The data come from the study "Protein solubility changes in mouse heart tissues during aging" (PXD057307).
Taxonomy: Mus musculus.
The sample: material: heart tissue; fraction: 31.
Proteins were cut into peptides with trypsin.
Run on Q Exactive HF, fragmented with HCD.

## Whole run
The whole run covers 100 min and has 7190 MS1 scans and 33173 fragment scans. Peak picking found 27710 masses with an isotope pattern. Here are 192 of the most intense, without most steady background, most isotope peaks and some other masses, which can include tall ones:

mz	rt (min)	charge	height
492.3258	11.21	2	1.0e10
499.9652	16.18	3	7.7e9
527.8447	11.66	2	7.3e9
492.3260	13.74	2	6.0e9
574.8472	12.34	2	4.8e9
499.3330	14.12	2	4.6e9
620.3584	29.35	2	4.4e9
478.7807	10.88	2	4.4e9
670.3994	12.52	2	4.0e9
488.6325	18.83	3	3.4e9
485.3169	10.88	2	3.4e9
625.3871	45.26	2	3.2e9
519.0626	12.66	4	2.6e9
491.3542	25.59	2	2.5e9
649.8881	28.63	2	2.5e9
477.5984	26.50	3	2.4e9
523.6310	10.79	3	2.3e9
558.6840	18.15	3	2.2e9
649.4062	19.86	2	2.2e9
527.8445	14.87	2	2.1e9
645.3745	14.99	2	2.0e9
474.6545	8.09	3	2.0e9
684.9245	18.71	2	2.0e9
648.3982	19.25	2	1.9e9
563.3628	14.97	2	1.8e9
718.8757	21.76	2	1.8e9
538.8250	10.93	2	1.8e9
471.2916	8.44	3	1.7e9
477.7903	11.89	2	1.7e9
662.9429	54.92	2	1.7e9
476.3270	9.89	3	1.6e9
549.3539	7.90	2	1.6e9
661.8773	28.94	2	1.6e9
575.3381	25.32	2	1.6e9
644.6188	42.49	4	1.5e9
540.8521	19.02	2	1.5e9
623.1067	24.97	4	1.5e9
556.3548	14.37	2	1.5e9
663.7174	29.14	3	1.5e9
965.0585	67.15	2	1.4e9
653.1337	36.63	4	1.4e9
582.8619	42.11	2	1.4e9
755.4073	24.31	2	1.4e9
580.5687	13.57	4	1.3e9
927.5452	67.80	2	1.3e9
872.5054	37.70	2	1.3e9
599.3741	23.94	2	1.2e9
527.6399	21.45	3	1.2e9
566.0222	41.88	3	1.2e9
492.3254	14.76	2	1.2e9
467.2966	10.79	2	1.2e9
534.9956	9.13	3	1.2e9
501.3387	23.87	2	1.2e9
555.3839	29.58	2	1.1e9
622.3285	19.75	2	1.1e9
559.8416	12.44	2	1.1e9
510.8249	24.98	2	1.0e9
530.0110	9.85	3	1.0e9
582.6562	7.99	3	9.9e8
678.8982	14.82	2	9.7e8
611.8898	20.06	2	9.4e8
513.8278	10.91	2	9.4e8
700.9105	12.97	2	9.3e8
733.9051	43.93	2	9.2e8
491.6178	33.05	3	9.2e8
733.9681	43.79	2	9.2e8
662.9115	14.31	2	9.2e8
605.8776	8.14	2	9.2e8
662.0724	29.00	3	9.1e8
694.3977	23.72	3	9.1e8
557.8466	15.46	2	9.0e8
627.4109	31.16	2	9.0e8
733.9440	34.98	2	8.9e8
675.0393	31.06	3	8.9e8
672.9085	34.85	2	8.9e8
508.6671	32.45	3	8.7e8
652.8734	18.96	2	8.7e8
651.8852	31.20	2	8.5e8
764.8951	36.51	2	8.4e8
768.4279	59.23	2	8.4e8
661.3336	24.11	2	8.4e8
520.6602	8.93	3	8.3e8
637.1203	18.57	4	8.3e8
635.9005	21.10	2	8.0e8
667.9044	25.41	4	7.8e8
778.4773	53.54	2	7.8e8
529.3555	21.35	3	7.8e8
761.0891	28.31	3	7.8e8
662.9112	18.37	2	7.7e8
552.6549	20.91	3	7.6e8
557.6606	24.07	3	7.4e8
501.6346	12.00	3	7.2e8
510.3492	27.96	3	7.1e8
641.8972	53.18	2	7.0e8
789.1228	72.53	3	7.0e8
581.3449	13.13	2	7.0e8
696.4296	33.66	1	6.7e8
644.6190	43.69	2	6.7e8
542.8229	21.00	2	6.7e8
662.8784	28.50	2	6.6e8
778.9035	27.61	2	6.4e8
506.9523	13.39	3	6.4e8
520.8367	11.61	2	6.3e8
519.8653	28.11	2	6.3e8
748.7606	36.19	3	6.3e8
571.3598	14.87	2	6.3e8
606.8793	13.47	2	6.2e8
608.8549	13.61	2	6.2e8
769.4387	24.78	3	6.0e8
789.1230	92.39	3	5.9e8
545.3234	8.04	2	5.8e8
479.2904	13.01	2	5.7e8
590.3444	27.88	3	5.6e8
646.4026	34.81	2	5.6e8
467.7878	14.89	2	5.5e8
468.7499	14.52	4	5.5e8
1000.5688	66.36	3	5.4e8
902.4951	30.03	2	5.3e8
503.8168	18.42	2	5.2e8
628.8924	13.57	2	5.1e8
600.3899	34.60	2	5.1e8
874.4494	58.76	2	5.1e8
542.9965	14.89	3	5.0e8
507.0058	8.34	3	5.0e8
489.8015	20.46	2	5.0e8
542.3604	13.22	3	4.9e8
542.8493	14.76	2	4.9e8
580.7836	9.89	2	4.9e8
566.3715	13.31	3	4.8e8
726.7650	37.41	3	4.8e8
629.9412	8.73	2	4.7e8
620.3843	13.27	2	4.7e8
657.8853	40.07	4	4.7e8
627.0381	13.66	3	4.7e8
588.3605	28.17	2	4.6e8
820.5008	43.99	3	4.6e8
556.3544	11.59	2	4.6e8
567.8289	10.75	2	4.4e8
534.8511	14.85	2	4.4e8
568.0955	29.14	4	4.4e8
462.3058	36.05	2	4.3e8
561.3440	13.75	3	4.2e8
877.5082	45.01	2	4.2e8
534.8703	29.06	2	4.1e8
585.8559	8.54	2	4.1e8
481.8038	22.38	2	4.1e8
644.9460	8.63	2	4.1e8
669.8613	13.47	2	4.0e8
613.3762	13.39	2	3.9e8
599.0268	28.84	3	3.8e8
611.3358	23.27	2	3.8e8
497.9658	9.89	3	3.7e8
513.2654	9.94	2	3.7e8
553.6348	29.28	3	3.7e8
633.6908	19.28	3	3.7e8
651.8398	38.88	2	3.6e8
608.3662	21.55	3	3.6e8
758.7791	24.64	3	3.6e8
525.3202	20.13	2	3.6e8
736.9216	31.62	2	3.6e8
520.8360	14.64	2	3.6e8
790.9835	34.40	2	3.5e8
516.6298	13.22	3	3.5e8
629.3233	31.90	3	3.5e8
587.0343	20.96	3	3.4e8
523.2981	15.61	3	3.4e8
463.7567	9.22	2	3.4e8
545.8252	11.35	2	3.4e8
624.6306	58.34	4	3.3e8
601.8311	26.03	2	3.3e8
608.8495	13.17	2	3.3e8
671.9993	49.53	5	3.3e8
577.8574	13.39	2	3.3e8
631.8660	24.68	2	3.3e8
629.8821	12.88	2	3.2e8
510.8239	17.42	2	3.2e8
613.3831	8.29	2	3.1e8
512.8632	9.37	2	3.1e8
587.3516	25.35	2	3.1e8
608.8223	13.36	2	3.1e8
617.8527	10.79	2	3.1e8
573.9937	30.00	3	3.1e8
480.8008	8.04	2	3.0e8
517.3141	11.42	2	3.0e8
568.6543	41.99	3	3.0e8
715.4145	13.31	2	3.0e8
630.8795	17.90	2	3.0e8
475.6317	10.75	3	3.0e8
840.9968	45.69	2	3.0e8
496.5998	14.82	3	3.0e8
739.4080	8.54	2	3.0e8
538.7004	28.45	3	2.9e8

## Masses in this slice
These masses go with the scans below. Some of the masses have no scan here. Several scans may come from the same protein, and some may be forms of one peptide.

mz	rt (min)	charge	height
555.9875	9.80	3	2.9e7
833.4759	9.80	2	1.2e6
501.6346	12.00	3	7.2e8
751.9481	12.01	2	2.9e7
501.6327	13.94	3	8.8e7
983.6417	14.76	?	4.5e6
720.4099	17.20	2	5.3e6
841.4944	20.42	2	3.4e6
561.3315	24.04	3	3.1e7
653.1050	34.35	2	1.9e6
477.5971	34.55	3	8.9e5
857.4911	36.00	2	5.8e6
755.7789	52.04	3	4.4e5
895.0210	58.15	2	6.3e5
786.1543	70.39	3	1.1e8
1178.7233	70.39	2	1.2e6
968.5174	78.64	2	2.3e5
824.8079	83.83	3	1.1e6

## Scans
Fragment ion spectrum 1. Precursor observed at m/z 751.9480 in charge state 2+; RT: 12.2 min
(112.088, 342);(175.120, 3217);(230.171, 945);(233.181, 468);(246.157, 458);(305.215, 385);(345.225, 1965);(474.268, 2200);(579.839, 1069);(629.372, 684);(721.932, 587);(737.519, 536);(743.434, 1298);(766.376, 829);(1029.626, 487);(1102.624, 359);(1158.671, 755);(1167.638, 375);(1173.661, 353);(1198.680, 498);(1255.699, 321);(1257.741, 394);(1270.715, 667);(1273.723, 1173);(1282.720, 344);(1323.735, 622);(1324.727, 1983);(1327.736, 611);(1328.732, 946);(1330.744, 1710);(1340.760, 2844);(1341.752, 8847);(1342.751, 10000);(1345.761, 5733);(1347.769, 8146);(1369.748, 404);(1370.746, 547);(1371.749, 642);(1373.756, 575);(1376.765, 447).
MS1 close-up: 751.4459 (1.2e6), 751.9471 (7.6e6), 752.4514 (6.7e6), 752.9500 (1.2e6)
Likeliest peptide: [TMTpro]-K[TMTpro]YEEVAR
Confidence in the match: 99%
Protein: Tropomyosin alpha-1 chain (Tpm1, P58771) (or a close relative)
Ion assignments: 112.088: imm R-NH3 | 175.120: y1 | 246.157: y2 | 305.215: tag ion | 345.225: y3 | 474.268: y4 | 579.839: b4^2 | 629.372: b5^2 | 737.519: b1 | 743.434: prec-NH3^2 | 766.376: y6 | 1029.626: b3 | 1158.671: b4 | 1257.741: b5

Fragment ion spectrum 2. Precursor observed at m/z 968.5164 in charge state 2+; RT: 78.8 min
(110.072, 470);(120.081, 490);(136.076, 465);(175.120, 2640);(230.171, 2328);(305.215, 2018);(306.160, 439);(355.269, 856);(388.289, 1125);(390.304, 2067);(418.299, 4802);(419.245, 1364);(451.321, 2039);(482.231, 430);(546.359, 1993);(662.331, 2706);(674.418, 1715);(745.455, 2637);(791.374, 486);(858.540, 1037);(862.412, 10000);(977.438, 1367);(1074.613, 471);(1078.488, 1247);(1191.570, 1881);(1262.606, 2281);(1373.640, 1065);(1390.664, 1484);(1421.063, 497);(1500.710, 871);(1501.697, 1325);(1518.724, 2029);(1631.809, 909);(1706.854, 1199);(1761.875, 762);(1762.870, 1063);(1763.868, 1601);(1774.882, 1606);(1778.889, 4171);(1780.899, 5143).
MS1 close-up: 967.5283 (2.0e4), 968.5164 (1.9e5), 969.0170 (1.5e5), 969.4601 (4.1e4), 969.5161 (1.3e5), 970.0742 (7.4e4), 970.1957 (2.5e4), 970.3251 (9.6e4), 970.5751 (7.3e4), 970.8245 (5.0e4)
Likeliest peptide: [TMTpro]-LQQALTDAENEIMR
Confidence in the match: 99%
Protein: Thyroid hormone receptor interactor 11 (Trip11, B2RY51)
Ion assignments: 175.120: y1 | 305.215: tag ion | 306.160: y2 | 390.304: a1 | 418.299: b1 | 419.245: y3 | 546.359: b2 | 662.331: y5 | 674.418: b3 | 745.455: b4 | 791.374: y6 | 858.540: b5 | 862.412: y7 | 977.438: y8 | 1074.613: b7 | 1078.488: y9 | 1191.570: y10 | 1262.606: y11 | 1373.640: y12-NH3 | 1390.664: y12 | 1500.710: y13-H2O | 1501.697: y13-NH3 | 1518.724: y13

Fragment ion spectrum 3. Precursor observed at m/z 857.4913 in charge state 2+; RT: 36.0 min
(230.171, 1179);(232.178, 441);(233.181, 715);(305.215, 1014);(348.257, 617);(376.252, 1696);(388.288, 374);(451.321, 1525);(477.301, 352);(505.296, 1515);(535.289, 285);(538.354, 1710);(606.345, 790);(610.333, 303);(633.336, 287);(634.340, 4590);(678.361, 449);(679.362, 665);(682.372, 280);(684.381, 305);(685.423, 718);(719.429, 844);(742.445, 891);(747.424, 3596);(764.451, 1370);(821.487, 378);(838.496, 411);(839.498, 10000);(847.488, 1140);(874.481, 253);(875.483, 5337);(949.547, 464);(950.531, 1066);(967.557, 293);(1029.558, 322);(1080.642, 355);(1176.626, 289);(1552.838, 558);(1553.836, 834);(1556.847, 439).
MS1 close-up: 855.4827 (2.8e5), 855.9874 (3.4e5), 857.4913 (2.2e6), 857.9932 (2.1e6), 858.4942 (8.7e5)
Likeliest peptide: [TMTpro]-AEELQPGFSK[TMTpro]
Confidence in the match: 99%
Protein: Regulator of microtubule dynamics protein 3 (Rmdn3, Q3UJU9)
Ion assignments: 305.215: tag ion | 348.257: a1 | 376.252: b1 | 451.321: y1 | 477.301: a2 | 505.296: b2 | 538.354: y2 | 606.345: a3 | 634.340: b3 | 685.423: y3 | 719.429: a4 | 742.445: y4 | 747.424: b4 | 821.487: y5-H2O | 839.498: y5 | 847.488: a5 | 875.483: b5 | 949.547: y6-H2O | 950.531: y6-NH3 | 967.557: y6 | 1029.558: b7 | 1080.642: y7 | 1176.626: b8

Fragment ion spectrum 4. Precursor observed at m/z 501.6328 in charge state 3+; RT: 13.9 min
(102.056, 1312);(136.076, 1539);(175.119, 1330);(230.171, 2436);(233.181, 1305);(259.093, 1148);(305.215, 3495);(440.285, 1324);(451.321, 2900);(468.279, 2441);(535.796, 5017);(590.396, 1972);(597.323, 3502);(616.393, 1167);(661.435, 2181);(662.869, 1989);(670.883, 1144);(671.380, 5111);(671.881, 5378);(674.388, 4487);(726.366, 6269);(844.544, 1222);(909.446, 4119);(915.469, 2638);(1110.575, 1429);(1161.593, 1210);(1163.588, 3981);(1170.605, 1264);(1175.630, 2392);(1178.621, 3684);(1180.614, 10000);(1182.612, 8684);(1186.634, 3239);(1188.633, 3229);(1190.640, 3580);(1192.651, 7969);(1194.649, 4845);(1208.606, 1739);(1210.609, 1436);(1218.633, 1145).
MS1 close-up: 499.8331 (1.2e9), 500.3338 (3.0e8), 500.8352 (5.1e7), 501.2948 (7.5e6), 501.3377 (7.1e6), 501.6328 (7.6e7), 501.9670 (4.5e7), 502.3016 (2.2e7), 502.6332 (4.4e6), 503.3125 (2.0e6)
Likeliest peptide: [TMTpro]-YEEVARK[TMTpro]
Confidence in the match: 95%
Protein: Tropomyosin alpha-1 chain (Tpm1, P58771) (or a close relative)
Ion assignments: 102.056: imm E | 136.076: imm Y | 305.215: tag ion | 440.285: a1 | 451.321: y1 | 468.279: b1 | 590.396: y2-NH3 | 597.323: b2 | 661.435: y3-NH3 | 726.366: b3

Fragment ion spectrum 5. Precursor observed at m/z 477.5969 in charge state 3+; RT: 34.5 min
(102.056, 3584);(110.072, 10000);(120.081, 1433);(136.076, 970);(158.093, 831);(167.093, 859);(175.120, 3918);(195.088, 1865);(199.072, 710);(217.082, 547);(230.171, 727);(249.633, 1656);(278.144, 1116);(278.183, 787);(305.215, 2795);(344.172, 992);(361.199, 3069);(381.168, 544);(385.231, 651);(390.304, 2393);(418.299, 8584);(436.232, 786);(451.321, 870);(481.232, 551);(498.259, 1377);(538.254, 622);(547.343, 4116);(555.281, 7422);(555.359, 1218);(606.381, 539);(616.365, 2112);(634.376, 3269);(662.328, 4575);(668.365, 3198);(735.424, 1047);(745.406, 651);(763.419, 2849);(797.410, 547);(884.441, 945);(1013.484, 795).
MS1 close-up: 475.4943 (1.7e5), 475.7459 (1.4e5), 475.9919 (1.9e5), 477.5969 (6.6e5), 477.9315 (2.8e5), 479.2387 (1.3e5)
Likeliest peptide: [TMTpro]-LESELGHWR
Confidence in the match: 99%
Protein: Thyroid hormone receptor interactor 11 (Trip11, B2RY51)
Ion assignments: 102.056: imm E | 110.072: imm H | 158.093: y1-NH3 | 167.093: internal-GH-CO | 175.120: y1 | 195.088: internal-GH | 199.072: internal-ES-H2O | 217.082: internal-ES | 249.633: y3^2 | 278.144: y4^2 | 305.215: tag ion | 344.172: y2-NH3 | 361.199: y2 | 381.168: internal-GHW | 390.304: a1 | 418.299: b1 | 481.232: y3-NH3 | 498.259: y3 | 538.254: y4-NH3 | 547.343: b2 | 555.281: y4 | 606.381: a3 | 616.365: b3-H2O | 634.376: b3 | 668.365: y5 | 735.424: a4 | 745.406: b4-H2O | 763.419: b4 | 797.410: y6 | 884.441: y7 | 1013.484: y8

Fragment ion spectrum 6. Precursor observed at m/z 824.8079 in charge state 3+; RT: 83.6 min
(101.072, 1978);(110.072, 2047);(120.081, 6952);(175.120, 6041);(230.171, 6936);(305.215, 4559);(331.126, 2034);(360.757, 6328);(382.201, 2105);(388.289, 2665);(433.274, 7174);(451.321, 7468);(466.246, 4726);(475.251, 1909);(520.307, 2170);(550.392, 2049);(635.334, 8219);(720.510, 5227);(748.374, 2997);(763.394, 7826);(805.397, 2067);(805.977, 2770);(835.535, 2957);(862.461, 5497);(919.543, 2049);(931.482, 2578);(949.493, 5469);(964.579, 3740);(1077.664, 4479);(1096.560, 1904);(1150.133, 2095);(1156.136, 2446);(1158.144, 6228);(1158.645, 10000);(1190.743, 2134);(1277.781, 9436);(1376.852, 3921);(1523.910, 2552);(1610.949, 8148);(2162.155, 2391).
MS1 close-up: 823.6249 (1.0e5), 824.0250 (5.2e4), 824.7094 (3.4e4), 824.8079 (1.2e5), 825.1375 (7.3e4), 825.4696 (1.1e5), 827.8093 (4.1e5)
Likeliest peptide: [TMTpro]-QSDQVSFVSLIEDLK[TMTpro]R
Confidence in the match: 99%
Protein: Kinectin (Ktn1, Q61595)
Ion assignments: 101.072: imm Q | 120.081: imm F | 175.120: y1 | 305.215: tag ion | 331.126: internal-SDQ | 360.757: y3^2 | 433.274: b1 | 520.307: b2 | 635.334: b3 | 720.510: y3 | 763.394: b4 | 805.977: y11^2 | 835.535: y4 | 862.461: b5 | 919.543: y13^2 | 931.482: b6-H2O | 949.493: b6 | 964.579: y5 | 1077.664: y6 | 1096.560: b7 | 1190.743: y7 | 1277.781: y8 | 1376.852: y9 | 1523.910: y10 | 1610.949: y11

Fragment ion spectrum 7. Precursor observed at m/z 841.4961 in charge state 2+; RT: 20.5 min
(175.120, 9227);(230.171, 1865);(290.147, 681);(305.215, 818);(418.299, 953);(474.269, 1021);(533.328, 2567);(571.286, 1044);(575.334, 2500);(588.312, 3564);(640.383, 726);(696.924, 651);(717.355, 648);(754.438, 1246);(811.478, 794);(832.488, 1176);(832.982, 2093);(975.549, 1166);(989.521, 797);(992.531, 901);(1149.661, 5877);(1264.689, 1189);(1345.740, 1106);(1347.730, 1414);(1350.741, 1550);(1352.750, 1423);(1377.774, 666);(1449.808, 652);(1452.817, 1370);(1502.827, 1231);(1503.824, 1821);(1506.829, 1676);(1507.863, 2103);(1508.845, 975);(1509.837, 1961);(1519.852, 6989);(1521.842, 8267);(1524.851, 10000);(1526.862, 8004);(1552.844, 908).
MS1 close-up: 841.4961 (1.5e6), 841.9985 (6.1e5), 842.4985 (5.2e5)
Likeliest peptide: [TMTpro]-LDK[TMTpro]ENAIDR
Confidence in the match: 50%
Also possible: [TMTpro]-LDK[TMTpro]ENALDR (50%)
Leucine and isoleucine cannot be told apart here.
Protein: Tropomyosin alpha-1 chain (Tpm1, P58771) (or a close relative)
Ion assignments under the best match: 175.120: y1 | 290.147: y2 | 305.215: tag ion | 418.299: b1 | 474.269: y4 | 533.328: b2 | 571.286: y5-NH3 | 575.334: y7^2 | 588.312: y5 | 640.383: b6^2 | 696.924: b7^2 | 717.355: y6 | 754.438: b8^2 | 832.488: prec-H2O^2 | 832.982: prec-NH3^2 | 1149.661: y7 | 1264.689: y8 | 1507.863: b8

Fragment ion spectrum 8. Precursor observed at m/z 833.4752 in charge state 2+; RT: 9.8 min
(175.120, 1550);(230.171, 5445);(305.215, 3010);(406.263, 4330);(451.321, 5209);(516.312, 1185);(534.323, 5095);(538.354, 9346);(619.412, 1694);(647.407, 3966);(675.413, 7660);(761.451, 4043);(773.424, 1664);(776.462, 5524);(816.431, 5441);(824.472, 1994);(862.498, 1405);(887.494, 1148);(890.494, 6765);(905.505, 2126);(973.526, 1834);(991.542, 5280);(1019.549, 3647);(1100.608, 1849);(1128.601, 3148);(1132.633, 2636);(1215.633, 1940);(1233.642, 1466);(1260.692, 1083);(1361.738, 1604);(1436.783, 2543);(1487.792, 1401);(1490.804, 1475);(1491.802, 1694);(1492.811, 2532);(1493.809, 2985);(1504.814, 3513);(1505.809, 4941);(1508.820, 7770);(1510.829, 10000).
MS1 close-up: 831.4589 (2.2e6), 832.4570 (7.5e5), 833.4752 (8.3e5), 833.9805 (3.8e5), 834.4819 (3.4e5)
Likeliest peptide: [TMTpro]-TQLNETHSK[TMTpro]
Confidence in the match: 99%
Protein: Kinectin (Ktn1, Q61595)
Ion assignments: 305.215: tag ion | 406.263: b1 | 451.321: y1 | 516.312: b2-H2O | 534.323: b2 | 538.354: y2 | 619.412: a3 | 647.407: b3 | 675.413: y3 | 761.451: b4 | 776.462: y4 | 824.472: prec-H2O^2 | 862.498: a5 | 887.494: y5-H2O | 890.494: b5 | 905.505: y5 | 973.526: b6-H2O | 991.542: b6 | 1019.549: y6 | 1100.608: a7 | 1128.601: b7 | 1132.633: y7 | 1215.633: b8 | 1260.692: y8

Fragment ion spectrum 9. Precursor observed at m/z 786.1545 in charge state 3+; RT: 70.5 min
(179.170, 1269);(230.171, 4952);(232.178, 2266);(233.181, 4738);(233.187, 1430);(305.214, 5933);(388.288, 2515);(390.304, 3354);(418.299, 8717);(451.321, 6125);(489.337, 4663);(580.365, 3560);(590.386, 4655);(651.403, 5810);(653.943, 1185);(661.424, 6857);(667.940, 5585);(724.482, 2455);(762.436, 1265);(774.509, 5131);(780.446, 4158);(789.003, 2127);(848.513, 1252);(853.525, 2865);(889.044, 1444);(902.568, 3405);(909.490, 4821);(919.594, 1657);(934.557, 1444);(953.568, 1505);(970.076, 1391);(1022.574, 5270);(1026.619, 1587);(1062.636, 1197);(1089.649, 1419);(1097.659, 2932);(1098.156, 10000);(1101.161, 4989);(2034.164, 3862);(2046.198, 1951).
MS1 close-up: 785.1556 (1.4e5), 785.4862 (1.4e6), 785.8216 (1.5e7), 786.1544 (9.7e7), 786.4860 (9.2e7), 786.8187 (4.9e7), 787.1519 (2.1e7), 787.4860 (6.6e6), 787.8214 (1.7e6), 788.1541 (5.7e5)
Likeliest peptide: [TMTpro]-LATALQK[TMTpro]LEEAEK[TMTpro]
Confidence in the match: 99%
Protein: Tropomyosin alpha-1 chain (Tpm1, P58771) (or a close relative)
Ion assignments: 305.214: tag ion | 390.304: a1 | 418.299: b1 | 451.321: y1 | 489.337: b2 | 580.365: y2 | 590.386: b3 | 651.403: y3 | 661.424: b4 | 667.940: b7^2 | 724.482: b8^2 | 762.436: y4-H2O | 774.509: b5 | 780.446: y4 | 789.003: b9^2 | 848.513: y9^2 | 853.525: b10^2 | 889.044: b11^2 | 902.568: b6 | 909.490: y5 | 934.557: y11^2 | 953.568: b12^2 | 970.076: y12^2 | 1022.574: y6

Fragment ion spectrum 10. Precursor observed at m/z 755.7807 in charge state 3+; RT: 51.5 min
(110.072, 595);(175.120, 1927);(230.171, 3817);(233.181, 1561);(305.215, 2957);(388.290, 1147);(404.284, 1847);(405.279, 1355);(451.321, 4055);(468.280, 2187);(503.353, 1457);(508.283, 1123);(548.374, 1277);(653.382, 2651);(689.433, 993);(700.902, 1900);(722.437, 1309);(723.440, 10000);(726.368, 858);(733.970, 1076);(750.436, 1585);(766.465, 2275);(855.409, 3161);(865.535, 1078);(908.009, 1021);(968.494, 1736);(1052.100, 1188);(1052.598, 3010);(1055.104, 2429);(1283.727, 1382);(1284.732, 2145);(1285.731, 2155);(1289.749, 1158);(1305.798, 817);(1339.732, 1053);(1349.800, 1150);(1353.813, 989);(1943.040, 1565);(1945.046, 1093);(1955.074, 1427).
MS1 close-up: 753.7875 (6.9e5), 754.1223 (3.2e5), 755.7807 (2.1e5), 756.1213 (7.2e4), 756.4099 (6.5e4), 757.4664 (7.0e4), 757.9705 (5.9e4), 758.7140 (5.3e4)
Likeliest peptide: [TMTpro]-YEEEIK[TMTpro]VLSDK[TMTpro]
Confidence in the match: 99%
Protein: Tropomyosin alpha-1 chain (Tpm1, P58771)
Ion assignments: 305.215: tag ion | 451.321: y1 | 468.280: b1 | 653.382: y3 | 700.902: b6^2 | 726.368: b3 | 750.436: b7^2 | 766.465: y4 | 855.409: b4 | 865.535: y5 | 908.009: b10^2 | 968.494: b5

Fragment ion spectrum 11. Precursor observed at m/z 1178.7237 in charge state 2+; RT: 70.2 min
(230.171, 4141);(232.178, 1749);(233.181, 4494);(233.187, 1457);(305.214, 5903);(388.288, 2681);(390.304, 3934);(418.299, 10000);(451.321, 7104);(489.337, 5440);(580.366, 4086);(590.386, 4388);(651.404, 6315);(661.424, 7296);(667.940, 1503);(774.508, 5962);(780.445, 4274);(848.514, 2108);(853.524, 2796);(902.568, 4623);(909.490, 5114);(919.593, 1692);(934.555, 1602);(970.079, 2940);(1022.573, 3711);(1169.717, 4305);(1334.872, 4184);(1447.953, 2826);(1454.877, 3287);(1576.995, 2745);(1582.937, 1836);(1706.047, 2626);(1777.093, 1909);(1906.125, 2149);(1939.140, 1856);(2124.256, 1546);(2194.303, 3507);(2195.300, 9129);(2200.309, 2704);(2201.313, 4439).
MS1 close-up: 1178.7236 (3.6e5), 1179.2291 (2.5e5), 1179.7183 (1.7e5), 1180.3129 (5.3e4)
Same neutral mass as scan 9, at another charge and at about the same time. The peaks in common include scan 9's y2, y3, y4, y5, y6, y9^2, y11^2 and y12^2.
Likeliest peptide: [TMTpro]-LATALQK[TMTpro]LEEAEK[TMTpro]
Confidence in the match: 99%
Protein: Tropomyosin alpha-1 chain (Tpm1, P58771) (or a close relative)
Ion assignments: 305.214: tag ion | 390.304: a1 | 418.299: b1 | 451.321: y1 | 489.337: b2 | 580.366: y2 | 590.386: b3 | 651.404: y3 | 661.424: b4 | 667.940: b7^2 | 774.508: b5 | 780.445: y4 | 848.514: y9^2 | 853.524: b10^2 | 902.568: b6 | 909.490: y5 | 934.555: y11^2 | 970.079: y12^2 | 1022.573: y6 | 1169.717: prec-H2O^2 | 1334.872: b7 | 1447.953: b8 | 1454.877: y7 | 1576.995: b9 | 1582.937: y8 | 1706.047: b10 | 1777.093: b11 | 1906.125: b12 | 1939.140: y12

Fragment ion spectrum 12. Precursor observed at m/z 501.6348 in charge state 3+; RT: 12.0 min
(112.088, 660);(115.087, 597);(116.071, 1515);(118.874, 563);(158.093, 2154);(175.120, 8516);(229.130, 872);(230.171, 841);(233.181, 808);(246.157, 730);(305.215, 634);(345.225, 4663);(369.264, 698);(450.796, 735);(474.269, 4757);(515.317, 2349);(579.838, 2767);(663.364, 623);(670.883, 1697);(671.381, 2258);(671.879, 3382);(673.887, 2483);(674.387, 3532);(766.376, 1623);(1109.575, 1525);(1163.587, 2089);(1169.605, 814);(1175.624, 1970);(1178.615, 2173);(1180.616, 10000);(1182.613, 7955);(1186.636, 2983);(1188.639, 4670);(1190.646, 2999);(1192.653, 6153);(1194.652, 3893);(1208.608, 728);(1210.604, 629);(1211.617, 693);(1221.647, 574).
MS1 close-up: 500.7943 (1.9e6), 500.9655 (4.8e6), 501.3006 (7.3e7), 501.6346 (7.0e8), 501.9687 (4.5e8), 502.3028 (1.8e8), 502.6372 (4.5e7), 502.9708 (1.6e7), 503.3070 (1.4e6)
The same neutral mass as scan 1, in a different charge state and at about the same time. Shared peaks include scan 1's b4^2, y1, y2, y3, y4 and y6.
Likeliest peptide: [TMTpro]-K[TMTpro]YEEVAR
Confidence in the match: 99%
Protein: Tropomyosin alpha-1 chain (Tpm1, P58771) (or a close relative)
Ion assignments: 112.088: imm R-NH3 | 158.093: y1-NH3 | 175.120: y1 | 229.130: y2-NH3 | 246.157: y2 | 305.215: tag ion | 345.225: y3 | 369.264: b1^2 | 450.796: b2^2 | 474.269: y4 | 515.317: b3^2 | 579.838: b4^2 | 766.376: y6

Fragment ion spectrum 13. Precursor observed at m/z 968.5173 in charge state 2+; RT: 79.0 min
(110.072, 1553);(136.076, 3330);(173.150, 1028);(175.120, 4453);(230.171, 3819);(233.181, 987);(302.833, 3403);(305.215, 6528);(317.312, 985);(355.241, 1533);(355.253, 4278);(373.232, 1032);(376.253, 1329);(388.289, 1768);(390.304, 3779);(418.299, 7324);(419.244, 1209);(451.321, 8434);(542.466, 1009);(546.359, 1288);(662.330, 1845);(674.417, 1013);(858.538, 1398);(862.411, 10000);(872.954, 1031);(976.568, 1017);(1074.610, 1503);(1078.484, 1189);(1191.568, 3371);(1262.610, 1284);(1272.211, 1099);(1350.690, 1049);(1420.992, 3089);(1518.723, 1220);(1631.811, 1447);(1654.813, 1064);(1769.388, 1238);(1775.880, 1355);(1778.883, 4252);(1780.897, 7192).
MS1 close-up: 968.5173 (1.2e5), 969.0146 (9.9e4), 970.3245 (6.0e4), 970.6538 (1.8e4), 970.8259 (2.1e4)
The same precursor as scan 2 and at about the same time. Recurring here: scan 2's y1, y3, y5, y7, y9, y10, y11 and y13.
Likeliest peptide: [TMTpro]-LQQALTDAENEIMR
Confidence in the match: 99%
Protein: Thyroid hormone receptor interactor 11 (Trip11, B2RY51)
Ion assignments: 175.120: y1 | 305.215: tag ion | 390.304: a1 | 418.299: b1 | 419.244: y3 | 546.359: b2 | 662.330: y5 | 674.417: b3 | 858.538: b5 | 862.411: y7 | 1074.610: b7 | 1078.484: y9 | 1191.568: y10 | 1262.610: y11 | 1518.723: y13

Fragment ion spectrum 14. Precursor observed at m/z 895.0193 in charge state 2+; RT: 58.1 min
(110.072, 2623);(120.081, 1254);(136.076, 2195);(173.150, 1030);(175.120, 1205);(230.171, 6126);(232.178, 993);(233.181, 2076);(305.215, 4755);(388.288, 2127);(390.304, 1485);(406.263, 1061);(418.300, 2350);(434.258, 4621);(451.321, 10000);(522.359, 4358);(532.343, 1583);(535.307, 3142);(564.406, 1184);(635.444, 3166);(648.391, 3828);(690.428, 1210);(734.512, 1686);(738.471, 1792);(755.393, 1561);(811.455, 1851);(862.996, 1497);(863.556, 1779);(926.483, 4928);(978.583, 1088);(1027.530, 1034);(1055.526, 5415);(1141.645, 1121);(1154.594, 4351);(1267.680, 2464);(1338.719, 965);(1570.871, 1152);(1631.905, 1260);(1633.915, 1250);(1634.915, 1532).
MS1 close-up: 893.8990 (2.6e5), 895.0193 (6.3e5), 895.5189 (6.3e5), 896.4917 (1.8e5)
Likeliest peptide: [TMTpro]-ETLYDEVLAK[TMTpro]
Confidence in the match: 99%
Protein: Kinectin (Ktn1, Q61595)
Ion assignments: 136.076: imm Y | 305.215: tag ion | 406.263: a1 | 434.258: b1 | 451.321: y1 | 522.359: y2 | 535.307: b2 | 635.444: y3 | 648.391: b3 | 734.512: y4 | 811.455: b4 | 863.556: y5 | 926.483: b5 | 978.583: y6 | 1027.530: a6 | 1055.526: b6 | 1141.645: y7 | 1154.594: b7 | 1267.680: b8 | 1338.719: b9

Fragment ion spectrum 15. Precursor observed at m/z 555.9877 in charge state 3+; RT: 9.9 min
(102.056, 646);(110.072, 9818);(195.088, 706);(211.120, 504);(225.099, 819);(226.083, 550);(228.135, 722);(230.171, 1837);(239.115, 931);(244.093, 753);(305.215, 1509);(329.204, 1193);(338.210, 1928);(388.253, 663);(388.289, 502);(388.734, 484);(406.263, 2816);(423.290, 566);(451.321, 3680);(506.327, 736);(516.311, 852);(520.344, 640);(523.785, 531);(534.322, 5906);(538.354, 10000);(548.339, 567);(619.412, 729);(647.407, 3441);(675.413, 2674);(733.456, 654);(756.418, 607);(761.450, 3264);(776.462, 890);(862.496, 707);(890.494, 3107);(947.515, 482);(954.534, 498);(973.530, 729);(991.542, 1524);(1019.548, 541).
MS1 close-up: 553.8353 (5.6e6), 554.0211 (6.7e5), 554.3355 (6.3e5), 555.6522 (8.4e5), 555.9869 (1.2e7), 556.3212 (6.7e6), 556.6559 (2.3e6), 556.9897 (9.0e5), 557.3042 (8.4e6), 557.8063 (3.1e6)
Same neutral mass as scan 8, in a different charge state and at about the same time. Recurring here: scan 8's b4, b5, b6, y1, y2, y3, y4 and y6.
Likeliest peptide: [TMTpro]-TQLNETHSK[TMTpro]
Confidence in the match: 99%
Protein: Kinectin (Ktn1, Q61595)
Ion assignments: 102.056: imm E | 110.072: imm H | 211.120: internal-TH-CO | 225.099: internal-HS | 226.083: internal-NE-H2O | 228.135: internal-LN | 239.115: internal-TH | 244.093: internal-NE | 305.215: tag ion | 329.204: y3-H2O^2 | 338.210: y3^2 | 388.734: y4^2 | 406.263: b1 | 451.321: y1 | 506.327: a2 | 516.311: b2-H2O | 520.344: y2-H2O | 534.322: b2 | 538.354: y2 | 619.412: a3 | 647.407: b3 | 675.413: y3 | 733.456: a4 | 761.450: b4 | 776.462: y4 | 862.496: a5 | 890.494: b5 | 973.530: b6-H2O | 991.542: b6 | 1019.548: y6

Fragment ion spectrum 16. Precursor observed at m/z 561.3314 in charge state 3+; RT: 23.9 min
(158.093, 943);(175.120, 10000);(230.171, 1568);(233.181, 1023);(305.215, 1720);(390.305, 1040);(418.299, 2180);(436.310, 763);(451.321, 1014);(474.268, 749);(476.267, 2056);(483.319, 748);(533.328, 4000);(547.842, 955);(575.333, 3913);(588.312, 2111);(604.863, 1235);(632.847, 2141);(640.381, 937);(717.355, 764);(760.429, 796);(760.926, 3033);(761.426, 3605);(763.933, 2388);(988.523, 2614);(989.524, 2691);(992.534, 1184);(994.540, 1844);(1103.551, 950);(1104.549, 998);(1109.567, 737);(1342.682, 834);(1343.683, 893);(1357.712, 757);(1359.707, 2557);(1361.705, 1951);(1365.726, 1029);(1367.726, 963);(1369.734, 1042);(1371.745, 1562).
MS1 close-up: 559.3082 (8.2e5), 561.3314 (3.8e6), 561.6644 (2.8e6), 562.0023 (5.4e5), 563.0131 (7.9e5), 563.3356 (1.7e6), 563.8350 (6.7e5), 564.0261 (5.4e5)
Likeliest peptide: [TMTpro]-LDK[TMTpro]ENAIDR
Confidence in the match: 50%
Also possible: [TMTpro]-LDK[TMTpro]ENALDR (50%)
Leucine and isoleucine cannot be told apart here.
Protein: Tropomyosin alpha-1 chain (Tpm1, P58771) (or a close relative)
Ion assignments under the best match: 158.093: y1-NH3 | 175.120: y1 | 305.215: tag ion | 390.305: a1 | 418.299: b1 | 474.268: y4 | 483.319: b3^2 | 533.328: b2 | 547.842: b4^2 | 575.333: y7^2 | 588.312: y5 | 604.863: b5^2 | 632.847: y8^2 | 640.381: b6^2 | 717.355: y6

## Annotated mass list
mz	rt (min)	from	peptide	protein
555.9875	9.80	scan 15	[TMTpro]-TQLNETHSK[TMTpro]	Ktn1
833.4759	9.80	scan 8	[TMTpro]-TQLNETHSK[TMTpro]	Ktn1
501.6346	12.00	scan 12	[TMTpro]-K[TMTpro]YEEVAR	Tpm1 (or a close relative)
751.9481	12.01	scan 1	[TMTpro]-K[TMTpro]YEEVAR	Tpm1 (or a close relative)
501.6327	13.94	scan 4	[TMTpro]-YEEVARK[TMTpro]	Tpm1 (or a close relative)
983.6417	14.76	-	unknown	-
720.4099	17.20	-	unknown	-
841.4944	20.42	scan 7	[TMTpro]-LDK[TMTpro]ENAIDR (I or L uncertain)	Tpm1 (or a close relative)
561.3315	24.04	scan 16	[TMTpro]-LDK[TMTpro]ENAIDR (I or L uncertain)	Tpm1 (or a close relative)
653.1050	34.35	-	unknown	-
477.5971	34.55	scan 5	[TMTpro]-LESELGHWR	Trip11
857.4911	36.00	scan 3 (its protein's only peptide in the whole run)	[TMTpro]-AEELQPGFSK[TMTpro]	Rmdn3 (rests on one peptide)
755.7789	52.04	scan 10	[TMTpro]-YEEEIK[TMTpro]VLSDK[TMTpro]	Tpm1
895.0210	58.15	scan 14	[TMTpro]-ETLYDEVLAK[TMTpro]	Ktn1
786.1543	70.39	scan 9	[TMTpro]-LATALQK[TMTpro]LEEAEK[TMTpro]	Tpm1 (or a close relative)
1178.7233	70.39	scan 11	[TMTpro]-LATALQK[TMTpro]LEEAEK[TMTpro]	Tpm1 (or a close relative)
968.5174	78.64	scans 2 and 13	[TMTpro]-LQQALTDAENEIMR	Trip11
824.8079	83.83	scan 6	[TMTpro]-QSDQVSFVSLIEDLK[TMTpro]R	Ktn1

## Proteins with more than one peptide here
- Scans 1, 4, 7, 9, 10, 11, 12 and 16: 5 peptides of Tropomyosin alpha-1 chain (Tpm1, P58771). These scans cover residues 13-21, 106-118, 161-168 and 221-231 of its 284 residues. 4 of the peptides could also come from a close relative.
- Scans 2, 5 and 13: 2 peptides of Thyroid hormone receptor interactor 11 (Trip11, B2RY51). These scans cover residues 185-193 and 390-403 of its 1976 residues.
- Scans 6, 8, 14 and 15: 3 peptides of Kinectin (Ktn1, Q61595). These scans cover residues 31-40, 789-804 and 1236-1244 of its 1327 residues.